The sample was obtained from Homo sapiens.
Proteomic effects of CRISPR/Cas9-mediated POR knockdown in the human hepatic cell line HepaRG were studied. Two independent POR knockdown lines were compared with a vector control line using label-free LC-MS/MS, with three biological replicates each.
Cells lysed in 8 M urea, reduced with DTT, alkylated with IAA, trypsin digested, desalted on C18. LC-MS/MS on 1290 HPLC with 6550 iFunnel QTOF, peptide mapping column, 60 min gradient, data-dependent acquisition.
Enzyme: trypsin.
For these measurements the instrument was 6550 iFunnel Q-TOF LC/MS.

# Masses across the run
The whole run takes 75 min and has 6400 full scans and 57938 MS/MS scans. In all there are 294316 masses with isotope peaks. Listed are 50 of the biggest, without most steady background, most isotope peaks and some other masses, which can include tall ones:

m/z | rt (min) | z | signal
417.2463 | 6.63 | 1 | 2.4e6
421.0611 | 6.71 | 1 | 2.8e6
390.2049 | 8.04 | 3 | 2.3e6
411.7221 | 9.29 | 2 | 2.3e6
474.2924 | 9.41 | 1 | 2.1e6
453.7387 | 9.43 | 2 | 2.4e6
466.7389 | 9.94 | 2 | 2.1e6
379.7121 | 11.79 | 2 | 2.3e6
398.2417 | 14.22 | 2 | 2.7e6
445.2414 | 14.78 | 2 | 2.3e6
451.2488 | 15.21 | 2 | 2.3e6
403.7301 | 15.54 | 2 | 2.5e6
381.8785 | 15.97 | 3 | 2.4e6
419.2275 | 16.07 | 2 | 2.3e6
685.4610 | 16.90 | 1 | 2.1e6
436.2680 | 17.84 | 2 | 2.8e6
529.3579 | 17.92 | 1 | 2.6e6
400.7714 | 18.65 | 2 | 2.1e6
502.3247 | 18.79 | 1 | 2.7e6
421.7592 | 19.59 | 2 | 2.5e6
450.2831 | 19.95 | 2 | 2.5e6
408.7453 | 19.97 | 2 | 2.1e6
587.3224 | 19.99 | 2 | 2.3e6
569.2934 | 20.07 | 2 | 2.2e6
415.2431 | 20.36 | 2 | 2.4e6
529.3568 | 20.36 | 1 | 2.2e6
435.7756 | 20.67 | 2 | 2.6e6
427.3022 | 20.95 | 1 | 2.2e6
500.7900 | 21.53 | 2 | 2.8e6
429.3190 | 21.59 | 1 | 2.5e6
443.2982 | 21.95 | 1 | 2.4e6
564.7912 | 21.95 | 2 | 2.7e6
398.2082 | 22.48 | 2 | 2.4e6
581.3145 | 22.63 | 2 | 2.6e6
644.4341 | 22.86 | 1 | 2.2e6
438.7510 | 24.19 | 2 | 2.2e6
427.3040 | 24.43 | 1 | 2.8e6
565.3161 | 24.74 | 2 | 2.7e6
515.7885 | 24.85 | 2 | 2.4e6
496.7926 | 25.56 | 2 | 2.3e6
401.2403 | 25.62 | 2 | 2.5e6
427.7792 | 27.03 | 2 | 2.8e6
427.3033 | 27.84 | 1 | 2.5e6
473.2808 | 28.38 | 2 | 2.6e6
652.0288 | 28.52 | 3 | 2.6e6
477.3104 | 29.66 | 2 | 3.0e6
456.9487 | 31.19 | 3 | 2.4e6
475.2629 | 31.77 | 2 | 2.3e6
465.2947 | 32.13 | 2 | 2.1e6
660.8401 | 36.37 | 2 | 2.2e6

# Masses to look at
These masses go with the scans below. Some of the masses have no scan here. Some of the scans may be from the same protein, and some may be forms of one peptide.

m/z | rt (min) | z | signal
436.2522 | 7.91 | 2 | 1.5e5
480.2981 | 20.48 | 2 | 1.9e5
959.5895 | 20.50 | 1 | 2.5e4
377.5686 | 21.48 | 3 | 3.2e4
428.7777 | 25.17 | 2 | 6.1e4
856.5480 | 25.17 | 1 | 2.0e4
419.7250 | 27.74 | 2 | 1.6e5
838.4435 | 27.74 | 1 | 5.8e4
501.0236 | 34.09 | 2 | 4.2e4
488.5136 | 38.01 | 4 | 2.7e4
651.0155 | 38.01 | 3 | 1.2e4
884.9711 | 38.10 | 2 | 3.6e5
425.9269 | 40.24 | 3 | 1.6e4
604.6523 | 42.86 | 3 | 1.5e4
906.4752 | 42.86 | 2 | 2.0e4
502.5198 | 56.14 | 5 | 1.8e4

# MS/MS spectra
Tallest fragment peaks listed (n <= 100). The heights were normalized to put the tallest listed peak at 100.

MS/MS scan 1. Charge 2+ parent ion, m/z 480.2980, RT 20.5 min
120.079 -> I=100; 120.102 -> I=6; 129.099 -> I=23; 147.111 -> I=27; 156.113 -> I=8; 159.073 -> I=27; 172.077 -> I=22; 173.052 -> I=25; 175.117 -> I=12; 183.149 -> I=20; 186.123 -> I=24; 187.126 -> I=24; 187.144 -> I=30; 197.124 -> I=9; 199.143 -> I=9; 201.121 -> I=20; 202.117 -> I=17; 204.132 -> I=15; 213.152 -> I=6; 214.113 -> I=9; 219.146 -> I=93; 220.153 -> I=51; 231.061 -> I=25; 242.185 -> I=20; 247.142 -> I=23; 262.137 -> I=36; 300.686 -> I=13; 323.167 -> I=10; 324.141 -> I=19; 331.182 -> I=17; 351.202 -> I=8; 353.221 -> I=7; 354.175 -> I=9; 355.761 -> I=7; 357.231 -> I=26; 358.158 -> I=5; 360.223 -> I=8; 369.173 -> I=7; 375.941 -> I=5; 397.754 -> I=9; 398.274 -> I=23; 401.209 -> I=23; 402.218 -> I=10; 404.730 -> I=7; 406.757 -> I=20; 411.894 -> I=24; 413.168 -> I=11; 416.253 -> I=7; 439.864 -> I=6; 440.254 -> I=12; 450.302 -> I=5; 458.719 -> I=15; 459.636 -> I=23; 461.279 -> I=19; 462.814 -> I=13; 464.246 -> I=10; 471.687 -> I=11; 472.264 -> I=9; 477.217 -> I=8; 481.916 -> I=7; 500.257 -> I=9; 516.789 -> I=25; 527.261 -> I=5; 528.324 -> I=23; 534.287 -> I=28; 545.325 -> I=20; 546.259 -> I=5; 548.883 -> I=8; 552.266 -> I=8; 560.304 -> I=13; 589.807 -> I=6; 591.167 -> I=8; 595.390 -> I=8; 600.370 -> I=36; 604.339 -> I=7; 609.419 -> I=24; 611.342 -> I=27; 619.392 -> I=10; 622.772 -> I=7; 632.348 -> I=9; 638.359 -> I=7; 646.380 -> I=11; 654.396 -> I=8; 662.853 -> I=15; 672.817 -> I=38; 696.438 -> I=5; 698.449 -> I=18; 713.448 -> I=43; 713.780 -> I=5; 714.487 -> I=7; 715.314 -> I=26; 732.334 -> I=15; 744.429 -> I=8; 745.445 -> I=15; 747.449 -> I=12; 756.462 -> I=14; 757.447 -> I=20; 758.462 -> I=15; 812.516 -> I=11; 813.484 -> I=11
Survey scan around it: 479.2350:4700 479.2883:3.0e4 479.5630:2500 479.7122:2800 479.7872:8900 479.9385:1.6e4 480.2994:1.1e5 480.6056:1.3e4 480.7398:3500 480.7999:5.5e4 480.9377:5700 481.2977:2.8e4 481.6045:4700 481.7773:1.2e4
Assignment: FVIKPIDK
Posterior probability: 0.95
Peak assignments:
m/z 120.079: imm. F
m/z 147.111: y1
m/z 219.146: a2
m/z 247.142: b2
m/z 262.137: y2
m/z 300.686: y5++
m/z 357.231: y6++
m/z 360.223: b3
m/z 397.754: y7-H2O++
m/z 406.757: y7++
m/z 472.264: y4
m/z 600.370: y5
m/z 696.438: y6-NH3
m/z 698.449: b6
m/z 713.448: y6
m/z 812.516: y7
m/z 813.484: b7

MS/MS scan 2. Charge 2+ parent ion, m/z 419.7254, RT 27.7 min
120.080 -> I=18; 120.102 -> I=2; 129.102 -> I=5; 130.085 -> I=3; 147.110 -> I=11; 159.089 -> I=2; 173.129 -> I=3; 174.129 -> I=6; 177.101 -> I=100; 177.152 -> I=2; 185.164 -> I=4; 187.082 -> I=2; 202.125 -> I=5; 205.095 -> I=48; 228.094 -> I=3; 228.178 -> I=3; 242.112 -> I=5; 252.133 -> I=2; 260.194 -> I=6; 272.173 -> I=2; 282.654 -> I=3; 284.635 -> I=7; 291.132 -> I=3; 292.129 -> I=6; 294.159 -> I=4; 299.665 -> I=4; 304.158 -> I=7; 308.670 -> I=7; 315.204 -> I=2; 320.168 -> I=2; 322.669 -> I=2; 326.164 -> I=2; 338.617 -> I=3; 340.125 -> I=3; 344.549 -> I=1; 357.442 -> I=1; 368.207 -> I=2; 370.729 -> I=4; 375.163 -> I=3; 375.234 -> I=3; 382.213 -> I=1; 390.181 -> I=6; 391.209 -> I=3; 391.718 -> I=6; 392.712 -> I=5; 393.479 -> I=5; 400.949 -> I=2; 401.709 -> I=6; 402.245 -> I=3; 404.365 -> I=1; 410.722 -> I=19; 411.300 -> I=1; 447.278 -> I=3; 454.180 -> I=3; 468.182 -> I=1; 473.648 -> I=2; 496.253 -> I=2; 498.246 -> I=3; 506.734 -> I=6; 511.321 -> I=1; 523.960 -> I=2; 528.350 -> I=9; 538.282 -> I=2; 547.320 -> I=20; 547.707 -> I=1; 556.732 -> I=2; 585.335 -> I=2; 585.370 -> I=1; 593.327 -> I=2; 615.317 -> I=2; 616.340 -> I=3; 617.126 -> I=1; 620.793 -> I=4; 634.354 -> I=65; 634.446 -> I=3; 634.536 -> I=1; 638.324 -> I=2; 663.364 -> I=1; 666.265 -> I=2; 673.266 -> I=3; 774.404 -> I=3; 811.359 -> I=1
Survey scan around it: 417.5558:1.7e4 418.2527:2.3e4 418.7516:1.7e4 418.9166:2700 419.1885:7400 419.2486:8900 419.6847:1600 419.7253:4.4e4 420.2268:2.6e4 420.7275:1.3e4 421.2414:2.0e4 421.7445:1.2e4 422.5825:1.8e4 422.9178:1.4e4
Assignment: GFSTWLK
Posterior probability: 0.95
Peak assignments:
m/z 120.080: imm. F
m/z 129.102: y1-H2O
m/z 130.085: y1-NH3
m/z 147.110: y1
m/z 159.089: imm. W
m/z 177.101: a2
m/z 187.082: b2-H2O
m/z 205.095: b2
m/z 260.194: y2
m/z 292.129: b3
m/z 308.670: y5-H2O++
m/z 375.163: b4-H2O
m/z 382.213: y6-H2O++
m/z 391.209: y6++
m/z 410.722: precursor-H2O++
m/z 547.320: y4
m/z 616.340: y5-H2O
m/z 634.354: y5

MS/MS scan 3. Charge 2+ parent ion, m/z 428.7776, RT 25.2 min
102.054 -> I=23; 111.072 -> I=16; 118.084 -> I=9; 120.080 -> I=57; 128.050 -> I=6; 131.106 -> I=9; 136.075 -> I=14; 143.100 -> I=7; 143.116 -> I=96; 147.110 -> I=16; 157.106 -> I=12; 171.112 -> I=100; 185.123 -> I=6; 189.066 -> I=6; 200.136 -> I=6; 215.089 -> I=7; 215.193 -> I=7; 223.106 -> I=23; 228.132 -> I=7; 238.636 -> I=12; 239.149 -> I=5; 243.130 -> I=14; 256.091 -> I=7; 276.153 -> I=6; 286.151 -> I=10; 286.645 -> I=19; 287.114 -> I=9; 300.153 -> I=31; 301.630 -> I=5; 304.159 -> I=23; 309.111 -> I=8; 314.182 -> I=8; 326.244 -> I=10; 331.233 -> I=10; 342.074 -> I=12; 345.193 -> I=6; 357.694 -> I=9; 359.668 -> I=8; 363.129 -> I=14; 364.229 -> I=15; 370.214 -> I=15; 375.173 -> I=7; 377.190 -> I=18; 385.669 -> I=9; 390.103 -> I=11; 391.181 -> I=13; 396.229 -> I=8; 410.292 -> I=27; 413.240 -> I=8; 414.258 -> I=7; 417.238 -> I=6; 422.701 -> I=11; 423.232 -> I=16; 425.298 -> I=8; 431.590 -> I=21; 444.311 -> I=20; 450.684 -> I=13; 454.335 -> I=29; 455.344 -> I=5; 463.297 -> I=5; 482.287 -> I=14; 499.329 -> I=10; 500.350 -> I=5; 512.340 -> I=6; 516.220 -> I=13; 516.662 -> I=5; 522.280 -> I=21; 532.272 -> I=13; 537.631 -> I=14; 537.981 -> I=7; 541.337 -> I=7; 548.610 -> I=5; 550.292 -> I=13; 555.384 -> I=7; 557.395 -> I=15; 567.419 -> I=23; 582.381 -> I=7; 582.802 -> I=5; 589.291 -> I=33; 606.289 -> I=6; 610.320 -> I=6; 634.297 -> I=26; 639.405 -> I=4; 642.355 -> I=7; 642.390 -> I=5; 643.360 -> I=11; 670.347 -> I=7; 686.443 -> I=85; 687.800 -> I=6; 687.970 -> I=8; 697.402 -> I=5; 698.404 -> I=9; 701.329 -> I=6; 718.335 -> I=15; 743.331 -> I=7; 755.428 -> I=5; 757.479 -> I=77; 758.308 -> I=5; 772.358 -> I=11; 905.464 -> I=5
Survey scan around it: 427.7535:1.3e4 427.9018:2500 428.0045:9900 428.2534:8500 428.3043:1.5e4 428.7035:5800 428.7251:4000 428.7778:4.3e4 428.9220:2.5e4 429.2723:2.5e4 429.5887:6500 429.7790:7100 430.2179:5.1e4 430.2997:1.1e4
Assignment: VAELLLAK
Posterior probability: 0.99
Peak assignments:
m/z 102.054: imm. E
m/z 143.116: a2
m/z 171.112: b2
m/z 300.153: b3
m/z 331.233: y3
m/z 413.240: b4
m/z 444.311: y4
m/z 557.395: y5
m/z 639.405: b6
m/z 686.443: y6
m/z 757.479: y7
Likely interfering peptide: KLVIIEGDLER (3+, m/z 428.92): y2 304.159, b4 454.335, y4 532.272, b5 567.419, y5 589.291, y6 718.335

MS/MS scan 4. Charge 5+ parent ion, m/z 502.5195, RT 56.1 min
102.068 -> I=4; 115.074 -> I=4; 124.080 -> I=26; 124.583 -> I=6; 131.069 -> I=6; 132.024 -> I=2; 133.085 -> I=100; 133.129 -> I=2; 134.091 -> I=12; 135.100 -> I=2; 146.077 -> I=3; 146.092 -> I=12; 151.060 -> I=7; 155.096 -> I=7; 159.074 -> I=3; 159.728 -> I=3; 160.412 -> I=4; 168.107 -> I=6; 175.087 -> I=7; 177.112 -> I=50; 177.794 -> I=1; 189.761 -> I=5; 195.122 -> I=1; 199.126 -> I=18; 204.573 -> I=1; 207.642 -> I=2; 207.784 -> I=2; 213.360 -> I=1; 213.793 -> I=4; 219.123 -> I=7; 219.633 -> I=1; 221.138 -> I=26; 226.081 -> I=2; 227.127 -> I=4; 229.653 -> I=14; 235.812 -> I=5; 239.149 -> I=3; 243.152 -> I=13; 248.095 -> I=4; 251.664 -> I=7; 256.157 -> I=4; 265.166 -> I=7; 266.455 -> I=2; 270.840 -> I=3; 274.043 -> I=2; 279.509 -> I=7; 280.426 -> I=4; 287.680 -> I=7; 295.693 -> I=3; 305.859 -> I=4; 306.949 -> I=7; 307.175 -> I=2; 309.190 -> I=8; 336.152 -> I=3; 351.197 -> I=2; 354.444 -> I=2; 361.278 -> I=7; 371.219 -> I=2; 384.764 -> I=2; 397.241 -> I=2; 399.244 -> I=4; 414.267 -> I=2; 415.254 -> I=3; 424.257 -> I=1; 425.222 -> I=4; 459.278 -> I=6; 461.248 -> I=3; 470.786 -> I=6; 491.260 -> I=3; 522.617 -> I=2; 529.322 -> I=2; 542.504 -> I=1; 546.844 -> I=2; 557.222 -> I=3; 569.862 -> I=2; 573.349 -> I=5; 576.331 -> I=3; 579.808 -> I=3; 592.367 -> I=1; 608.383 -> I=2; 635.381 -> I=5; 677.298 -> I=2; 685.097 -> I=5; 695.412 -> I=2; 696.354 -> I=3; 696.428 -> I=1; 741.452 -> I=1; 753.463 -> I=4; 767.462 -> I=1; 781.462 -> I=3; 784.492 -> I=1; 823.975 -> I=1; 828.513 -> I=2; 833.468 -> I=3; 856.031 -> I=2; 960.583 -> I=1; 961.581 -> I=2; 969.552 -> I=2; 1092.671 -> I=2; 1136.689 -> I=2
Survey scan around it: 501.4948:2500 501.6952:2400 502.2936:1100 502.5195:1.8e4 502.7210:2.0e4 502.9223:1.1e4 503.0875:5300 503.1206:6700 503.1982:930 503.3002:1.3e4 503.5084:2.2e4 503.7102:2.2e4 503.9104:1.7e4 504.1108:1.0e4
Assignment: no reliable match

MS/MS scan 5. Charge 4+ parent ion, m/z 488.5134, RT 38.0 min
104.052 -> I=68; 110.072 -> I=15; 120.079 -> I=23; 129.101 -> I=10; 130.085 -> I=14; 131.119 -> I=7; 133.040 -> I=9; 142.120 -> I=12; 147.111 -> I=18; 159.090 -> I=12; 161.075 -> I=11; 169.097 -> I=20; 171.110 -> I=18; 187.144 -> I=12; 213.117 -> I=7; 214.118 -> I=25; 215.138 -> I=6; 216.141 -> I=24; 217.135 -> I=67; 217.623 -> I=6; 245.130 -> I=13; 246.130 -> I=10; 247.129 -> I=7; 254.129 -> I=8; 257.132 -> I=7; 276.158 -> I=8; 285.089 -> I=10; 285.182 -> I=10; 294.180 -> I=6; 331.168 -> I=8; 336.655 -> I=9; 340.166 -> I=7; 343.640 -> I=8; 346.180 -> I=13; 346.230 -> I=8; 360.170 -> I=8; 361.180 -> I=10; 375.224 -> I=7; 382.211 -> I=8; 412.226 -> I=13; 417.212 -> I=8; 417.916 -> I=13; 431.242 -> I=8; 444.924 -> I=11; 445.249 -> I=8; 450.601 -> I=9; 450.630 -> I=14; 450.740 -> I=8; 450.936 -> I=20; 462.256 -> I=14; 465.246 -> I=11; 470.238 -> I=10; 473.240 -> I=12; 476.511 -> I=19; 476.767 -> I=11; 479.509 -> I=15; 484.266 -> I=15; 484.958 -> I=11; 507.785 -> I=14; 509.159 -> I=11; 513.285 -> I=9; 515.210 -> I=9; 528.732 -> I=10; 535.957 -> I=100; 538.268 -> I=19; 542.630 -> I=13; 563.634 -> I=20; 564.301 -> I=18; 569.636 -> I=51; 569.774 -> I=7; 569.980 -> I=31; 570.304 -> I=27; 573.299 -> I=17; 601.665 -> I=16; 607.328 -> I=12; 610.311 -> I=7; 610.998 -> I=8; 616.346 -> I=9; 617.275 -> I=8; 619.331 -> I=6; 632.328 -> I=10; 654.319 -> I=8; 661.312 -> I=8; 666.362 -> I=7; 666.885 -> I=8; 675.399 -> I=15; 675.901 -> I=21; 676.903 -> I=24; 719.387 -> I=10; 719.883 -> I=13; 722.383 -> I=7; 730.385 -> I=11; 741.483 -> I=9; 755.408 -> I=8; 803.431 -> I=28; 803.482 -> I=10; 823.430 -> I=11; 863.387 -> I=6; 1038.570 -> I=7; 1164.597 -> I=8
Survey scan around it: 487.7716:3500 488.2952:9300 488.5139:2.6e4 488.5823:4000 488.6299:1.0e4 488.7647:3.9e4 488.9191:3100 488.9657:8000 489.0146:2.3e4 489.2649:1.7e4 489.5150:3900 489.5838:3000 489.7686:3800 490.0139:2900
Assignment: MLTPAFHFNILKPYMK
Posterior probability: 0.99
Peak assignments:
m/z 104.052: imm. M
m/z 110.072: imm. H
m/z 120.079: imm. F
m/z 129.101: y1-H2O
m/z 130.085: y1-NH3
m/z 147.111: y1
m/z 217.135: a2
m/z 245.130: b2
m/z 346.180: b3
m/z 417.212: internal TPAF
m/z 473.240: b8++
m/z 484.266: precursor-NH3++++
m/z 535.957: y13+++
m/z 538.268: y4
m/z 569.636: y14+++
m/z 607.328: y15+++
m/z 666.362: y5
m/z 719.387: y11++
m/z 719.883: y11++ iso1
m/z 803.431: y13++

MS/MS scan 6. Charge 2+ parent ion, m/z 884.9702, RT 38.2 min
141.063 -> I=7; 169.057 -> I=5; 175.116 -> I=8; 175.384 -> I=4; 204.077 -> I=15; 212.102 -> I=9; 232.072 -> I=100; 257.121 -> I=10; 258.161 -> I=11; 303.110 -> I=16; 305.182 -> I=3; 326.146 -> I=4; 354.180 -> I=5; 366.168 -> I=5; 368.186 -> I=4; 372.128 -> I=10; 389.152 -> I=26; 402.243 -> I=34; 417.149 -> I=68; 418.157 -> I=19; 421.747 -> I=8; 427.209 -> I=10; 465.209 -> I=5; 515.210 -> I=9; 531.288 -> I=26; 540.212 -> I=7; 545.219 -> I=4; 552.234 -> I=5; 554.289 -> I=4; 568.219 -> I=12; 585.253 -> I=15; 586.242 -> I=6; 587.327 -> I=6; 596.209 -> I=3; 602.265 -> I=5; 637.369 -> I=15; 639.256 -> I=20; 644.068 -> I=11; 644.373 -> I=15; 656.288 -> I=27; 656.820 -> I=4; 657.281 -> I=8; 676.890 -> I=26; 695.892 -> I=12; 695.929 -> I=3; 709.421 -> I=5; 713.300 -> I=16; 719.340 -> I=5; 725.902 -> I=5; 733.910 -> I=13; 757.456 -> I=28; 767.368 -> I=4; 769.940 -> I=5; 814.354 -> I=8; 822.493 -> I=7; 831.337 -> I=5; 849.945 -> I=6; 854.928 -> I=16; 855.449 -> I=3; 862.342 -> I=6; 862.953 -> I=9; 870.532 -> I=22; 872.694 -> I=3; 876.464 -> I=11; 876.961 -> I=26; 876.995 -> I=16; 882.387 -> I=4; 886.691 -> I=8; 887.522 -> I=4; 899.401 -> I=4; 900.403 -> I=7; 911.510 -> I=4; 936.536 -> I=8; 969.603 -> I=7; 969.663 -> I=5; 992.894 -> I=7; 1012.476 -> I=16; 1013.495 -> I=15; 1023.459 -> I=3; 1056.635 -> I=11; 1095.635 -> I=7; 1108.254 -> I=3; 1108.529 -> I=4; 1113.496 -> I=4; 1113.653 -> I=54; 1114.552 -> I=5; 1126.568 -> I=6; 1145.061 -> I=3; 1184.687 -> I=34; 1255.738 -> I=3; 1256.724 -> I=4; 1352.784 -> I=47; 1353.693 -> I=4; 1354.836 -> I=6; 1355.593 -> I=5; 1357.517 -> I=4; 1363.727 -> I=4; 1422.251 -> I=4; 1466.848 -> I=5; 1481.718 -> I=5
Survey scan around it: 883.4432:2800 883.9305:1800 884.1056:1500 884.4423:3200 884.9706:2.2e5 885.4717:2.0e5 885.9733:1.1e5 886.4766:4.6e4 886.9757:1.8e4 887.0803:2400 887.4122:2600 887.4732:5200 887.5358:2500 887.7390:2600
Assignment: AC(cam)ANPAAGSVILLENLR
Posterior probability: 0.99
Peak assignments:
m/z 175.116: y1
m/z 204.077: a2
m/z 212.102: internal NP
m/z 232.072: b2
m/z 303.110: b3
m/z 402.243: y3
m/z 417.149: b4
m/z 531.288: y4
m/z 568.219: b6-NH3
m/z 585.253: b6
m/z 639.256: b7-NH3
m/z 644.373: y5
m/z 656.288: b7
m/z 676.890: y13++
m/z 713.300: b8
m/z 733.910: y14++
m/z 757.456: y6
m/z 870.532: y7
m/z 876.464: precursor-NH3++
m/z 882.387: b10-NH3
m/z 899.401: b10
m/z 969.603: y8
m/z 1012.476: b11
m/z 1056.635: y9
m/z 1095.635: y10-H2O
m/z 1108.529: b12-NH3
m/z 1113.653: y10
m/z 1184.687: y11
m/z 1255.738: y12
m/z 1352.784: y13
m/z 1466.848: y14
m/z 1481.718: b15

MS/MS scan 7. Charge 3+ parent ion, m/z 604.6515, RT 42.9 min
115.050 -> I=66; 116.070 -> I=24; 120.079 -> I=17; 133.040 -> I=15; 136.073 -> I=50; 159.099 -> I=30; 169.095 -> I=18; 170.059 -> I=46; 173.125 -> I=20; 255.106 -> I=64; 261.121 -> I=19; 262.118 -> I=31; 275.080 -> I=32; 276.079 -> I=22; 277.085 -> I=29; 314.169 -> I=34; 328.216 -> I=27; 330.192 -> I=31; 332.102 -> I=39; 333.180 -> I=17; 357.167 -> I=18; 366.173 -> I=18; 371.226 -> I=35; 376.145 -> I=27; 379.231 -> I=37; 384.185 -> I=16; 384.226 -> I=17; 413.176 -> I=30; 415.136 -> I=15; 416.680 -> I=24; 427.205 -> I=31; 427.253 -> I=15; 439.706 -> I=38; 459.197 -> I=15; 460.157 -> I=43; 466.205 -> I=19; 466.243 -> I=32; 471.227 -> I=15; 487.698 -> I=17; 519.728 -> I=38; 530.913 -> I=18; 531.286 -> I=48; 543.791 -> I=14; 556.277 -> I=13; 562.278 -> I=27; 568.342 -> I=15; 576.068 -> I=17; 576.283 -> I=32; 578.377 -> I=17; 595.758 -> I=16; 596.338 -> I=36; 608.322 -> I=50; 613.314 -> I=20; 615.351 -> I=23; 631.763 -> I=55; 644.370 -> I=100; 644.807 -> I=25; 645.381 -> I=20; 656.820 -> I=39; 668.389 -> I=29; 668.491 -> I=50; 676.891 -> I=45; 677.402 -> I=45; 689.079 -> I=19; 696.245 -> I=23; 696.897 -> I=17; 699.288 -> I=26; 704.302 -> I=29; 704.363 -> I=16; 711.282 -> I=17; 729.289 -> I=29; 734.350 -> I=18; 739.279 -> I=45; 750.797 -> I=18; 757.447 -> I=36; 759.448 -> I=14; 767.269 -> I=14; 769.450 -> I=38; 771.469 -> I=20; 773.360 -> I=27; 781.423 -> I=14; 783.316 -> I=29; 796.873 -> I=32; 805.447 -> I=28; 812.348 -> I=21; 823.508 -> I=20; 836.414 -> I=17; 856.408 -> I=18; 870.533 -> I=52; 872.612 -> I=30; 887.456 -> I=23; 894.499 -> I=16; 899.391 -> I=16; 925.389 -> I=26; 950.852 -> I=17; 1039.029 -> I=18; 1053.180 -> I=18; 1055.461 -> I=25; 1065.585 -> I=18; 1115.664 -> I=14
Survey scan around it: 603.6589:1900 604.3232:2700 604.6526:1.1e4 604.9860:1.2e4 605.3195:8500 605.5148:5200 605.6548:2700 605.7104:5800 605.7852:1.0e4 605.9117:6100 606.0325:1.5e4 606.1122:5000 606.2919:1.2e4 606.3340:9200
Relative to scan 6, this peptide measures about 43.01 Da heavier. Shared peaks include scan 6's y4, y5, y6, y7 and y13++. Shifted by that mass: scan 6's b2 to 275.080, b4 to 460.157, b7 to 699.288.
Assignment: (carb)-AC(cam)ANPAAGSVILLENLR
Posterior probability: 0.90
Peak assignments:
m/z 115.050: b1
m/z 275.080: b2
m/z 379.231: y6++
m/z 384.185: internal PAAGS
m/z 427.253: y7-NH3++
m/z 460.157: b4
m/z 531.286: y4
m/z 644.370: y5
m/z 668.389: y13-NH3++
m/z 676.891: y13++
m/z 699.288: b7
m/z 739.279: b8-NH3
m/z 757.447: y6
m/z 769.450: y15++
m/z 870.533: y7
m/z 925.389: b10-NH3

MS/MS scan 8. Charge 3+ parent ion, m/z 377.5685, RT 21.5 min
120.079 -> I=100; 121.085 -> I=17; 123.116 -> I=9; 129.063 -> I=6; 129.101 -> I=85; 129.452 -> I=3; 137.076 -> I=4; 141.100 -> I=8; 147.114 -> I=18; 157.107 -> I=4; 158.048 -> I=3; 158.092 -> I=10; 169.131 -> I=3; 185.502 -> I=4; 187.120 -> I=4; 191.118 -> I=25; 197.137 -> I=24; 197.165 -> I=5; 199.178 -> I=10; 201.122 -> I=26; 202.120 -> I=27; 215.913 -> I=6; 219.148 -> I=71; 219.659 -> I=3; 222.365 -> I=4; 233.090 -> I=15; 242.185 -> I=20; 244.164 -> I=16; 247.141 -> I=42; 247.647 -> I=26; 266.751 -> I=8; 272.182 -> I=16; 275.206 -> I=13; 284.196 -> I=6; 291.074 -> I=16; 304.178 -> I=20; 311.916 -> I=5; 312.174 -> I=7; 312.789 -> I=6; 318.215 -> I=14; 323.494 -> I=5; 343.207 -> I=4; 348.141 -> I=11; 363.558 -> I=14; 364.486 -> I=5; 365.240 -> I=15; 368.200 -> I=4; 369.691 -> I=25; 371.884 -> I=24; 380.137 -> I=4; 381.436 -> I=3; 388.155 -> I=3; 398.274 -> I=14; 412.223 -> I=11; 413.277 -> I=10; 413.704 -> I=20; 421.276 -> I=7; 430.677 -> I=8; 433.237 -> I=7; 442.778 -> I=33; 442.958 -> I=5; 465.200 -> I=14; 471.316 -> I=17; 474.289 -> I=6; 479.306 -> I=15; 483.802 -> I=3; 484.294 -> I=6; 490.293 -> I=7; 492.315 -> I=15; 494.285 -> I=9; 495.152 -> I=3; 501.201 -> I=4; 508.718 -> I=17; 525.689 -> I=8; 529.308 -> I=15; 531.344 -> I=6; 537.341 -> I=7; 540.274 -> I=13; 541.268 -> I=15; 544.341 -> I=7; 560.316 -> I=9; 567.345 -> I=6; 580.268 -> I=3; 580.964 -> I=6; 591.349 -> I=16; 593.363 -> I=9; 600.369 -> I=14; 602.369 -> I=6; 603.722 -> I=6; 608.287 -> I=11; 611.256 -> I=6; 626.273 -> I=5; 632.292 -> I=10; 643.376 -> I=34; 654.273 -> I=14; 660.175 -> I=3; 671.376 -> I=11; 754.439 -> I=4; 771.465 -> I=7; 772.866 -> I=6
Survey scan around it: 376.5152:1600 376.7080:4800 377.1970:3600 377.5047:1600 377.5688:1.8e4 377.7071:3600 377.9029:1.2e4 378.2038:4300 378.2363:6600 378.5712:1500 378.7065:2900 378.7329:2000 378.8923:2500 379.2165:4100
Relative to scan 1, the neutral mass is about 171.10 Da heavier. The peaks in common include that scan's b2 and y1. Shifted by that mass, divided by the ion's charge: scan 1's y2 to 433.237 (y3 here), y4 to 643.376 (y5 here), y5 to 771.465 (y6 here), y6++ to 442.778 (y7++ here), y7++ to 492.315 (y8++ here).
Assignment: FVIKPIDK(carb)K
Posterior probability: 0.75
Other contenders: FVIK(carb)PIDKK 0.05; other 0.20
The doubt is over which residue is modified.
Peak assignments (best match):
m/z 120.079: imm. F
m/z 129.101: y1-H2O
m/z 147.114: y1
m/z 219.148: a2
m/z 247.141: b2
m/z 318.215: y2
m/z 433.237: y3
m/z 442.778: y7++
m/z 483.802: y8-NH3++
m/z 484.294: b8-NH3++
m/z 492.315: y8++
m/z 529.308: y4-NH3
m/z 643.376: y5
m/z 754.439: y6-NH3
m/z 771.465: y6

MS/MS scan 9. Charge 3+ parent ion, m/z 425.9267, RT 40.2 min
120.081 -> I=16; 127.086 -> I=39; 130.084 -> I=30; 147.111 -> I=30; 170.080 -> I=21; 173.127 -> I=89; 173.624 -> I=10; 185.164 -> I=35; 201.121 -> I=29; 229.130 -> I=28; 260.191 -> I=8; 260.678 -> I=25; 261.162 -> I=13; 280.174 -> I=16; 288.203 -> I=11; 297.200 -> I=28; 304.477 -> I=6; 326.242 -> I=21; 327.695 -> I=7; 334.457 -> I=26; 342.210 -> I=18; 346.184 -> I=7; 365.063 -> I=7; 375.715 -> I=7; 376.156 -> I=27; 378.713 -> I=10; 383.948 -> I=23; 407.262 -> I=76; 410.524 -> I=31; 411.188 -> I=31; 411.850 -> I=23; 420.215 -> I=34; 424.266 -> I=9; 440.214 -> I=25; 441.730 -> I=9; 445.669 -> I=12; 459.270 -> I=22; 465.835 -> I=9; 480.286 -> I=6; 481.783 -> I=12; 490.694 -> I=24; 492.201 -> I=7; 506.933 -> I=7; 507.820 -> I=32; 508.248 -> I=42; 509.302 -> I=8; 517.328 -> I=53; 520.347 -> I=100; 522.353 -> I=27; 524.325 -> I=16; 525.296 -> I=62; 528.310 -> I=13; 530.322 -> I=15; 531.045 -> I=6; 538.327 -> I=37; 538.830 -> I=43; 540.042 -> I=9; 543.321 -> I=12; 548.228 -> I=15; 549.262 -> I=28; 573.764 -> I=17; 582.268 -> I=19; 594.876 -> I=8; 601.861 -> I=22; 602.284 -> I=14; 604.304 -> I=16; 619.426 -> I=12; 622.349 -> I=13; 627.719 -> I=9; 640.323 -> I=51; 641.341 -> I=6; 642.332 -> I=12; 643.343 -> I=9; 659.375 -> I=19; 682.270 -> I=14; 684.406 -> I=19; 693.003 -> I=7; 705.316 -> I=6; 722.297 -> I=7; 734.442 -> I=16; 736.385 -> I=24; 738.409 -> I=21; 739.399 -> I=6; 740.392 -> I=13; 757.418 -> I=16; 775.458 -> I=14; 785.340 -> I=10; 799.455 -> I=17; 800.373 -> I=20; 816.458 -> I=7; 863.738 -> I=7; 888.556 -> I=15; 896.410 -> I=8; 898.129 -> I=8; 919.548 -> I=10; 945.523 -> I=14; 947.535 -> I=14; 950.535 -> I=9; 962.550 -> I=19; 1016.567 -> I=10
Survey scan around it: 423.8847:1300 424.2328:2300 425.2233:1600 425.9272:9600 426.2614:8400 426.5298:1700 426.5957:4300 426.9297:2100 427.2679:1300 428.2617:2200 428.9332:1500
Assignment: SLLGK(carb)DVLFLK
Posterior probability: 0.80
Other contenders: other 0.20
Peak assignments:
m/z 120.081: imm. F
m/z 130.084: y1-NH3
m/z 147.111: y1
m/z 173.127: a2
m/z 201.121: b2
m/z 260.191: y2
m/z 260.678: y4++
m/z 342.210: internal LGK(carb)
m/z 378.713: b7++
m/z 407.262: y3
m/z 481.783: y8++
m/z 520.347: y4
m/z 524.325: b5-H2O
m/z 525.296: b5-NH3
m/z 538.327: y9++
m/z 538.830: y9++ iso1
m/z 594.876: y10++
m/z 640.323: b6-NH3
m/z 734.442: y6
m/z 738.409: b7-H2O
m/z 739.399: b7-NH3
m/z 945.523: y8-NH3
m/z 962.550: y8
m/z 1016.567: b9

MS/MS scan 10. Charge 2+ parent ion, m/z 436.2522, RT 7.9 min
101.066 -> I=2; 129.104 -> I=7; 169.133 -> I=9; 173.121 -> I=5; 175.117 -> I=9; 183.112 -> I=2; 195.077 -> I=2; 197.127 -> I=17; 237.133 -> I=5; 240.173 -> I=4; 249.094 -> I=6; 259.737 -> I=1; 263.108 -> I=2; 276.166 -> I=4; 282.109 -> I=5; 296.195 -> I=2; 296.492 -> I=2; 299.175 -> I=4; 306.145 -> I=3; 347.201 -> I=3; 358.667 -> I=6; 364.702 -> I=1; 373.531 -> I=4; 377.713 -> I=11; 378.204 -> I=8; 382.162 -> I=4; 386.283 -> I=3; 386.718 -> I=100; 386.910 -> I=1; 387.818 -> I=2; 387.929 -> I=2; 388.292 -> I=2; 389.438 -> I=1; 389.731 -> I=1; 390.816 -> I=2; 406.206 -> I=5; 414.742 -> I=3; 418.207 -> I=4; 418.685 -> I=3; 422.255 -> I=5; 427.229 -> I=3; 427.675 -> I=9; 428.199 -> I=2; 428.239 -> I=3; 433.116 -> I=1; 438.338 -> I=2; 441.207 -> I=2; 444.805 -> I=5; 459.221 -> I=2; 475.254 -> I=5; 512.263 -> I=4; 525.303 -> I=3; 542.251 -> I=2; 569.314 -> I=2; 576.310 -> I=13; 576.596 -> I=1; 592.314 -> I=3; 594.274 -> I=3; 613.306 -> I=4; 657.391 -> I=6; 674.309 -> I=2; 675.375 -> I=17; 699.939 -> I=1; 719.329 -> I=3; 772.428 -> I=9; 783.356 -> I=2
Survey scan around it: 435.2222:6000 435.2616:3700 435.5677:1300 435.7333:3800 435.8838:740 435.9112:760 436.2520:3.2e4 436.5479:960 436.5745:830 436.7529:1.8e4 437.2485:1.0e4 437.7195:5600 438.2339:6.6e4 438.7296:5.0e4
Assignment: VPKAEATR
Posterior probability: 0.95
Peak assignments:
m/z 169.133: a2
m/z 175.117: y1
m/z 197.127: b2
m/z 276.166: y2
m/z 347.201: y3
m/z 377.713: y7-H2O++
m/z 378.204: y7-NH3++
m/z 386.718: y7++
m/z 459.221: y4-NH3
m/z 525.303: b5
m/z 675.375: y6
m/z 772.428: y7

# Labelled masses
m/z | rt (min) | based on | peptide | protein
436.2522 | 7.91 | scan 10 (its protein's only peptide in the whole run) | VPKAEATR | ME3 (rests on one peptide)
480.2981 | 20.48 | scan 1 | FVIKPIDK | MSN (or a close relative)
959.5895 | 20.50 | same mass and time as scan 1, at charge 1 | FVIKPIDK | MSN (or a close relative)
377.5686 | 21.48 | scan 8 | FVIKPIDK(carb)K (uncertain) | MSN (or a close relative), if the peptide is right
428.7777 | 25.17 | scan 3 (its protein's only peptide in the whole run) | VAELLLAK | QNG1 (rests on one peptide)
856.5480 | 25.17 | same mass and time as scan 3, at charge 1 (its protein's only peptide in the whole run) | VAELLLAK | QNG1 (rests on one peptide)
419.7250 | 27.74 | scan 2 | GFSTWLK | MSN
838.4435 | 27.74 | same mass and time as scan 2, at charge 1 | GFSTWLK | MSN
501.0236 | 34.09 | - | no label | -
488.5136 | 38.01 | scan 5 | MLTPAFHFNILKPYMK | CYP4F11 (or a close relative)
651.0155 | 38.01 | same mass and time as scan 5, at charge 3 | MLTPAFHFNILKPYMK | CYP4F11 (or a close relative)
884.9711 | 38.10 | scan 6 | AC(cam)ANPAAGSVILLENLR | PGK1
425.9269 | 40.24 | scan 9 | SLLGK(carb)DVLFLK (uncertain) | PGK1 (or a close relative), if the peptide is right
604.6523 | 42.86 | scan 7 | (carb)-AC(cam)ANPAAGSVILLENLR | PGK1
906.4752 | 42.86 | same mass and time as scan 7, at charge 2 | (carb)-AC(cam)ANPAAGSVILLENLR | PGK1
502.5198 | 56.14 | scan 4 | no label | -

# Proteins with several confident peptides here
- Scans 1 and 2: 2 peptides of Moesin (MSN, P26038). These scans cover residues 54-60 and 255-262 of its 577 residues. 1 of the peptides could also come from a close relative. Scan 8 may belong here too.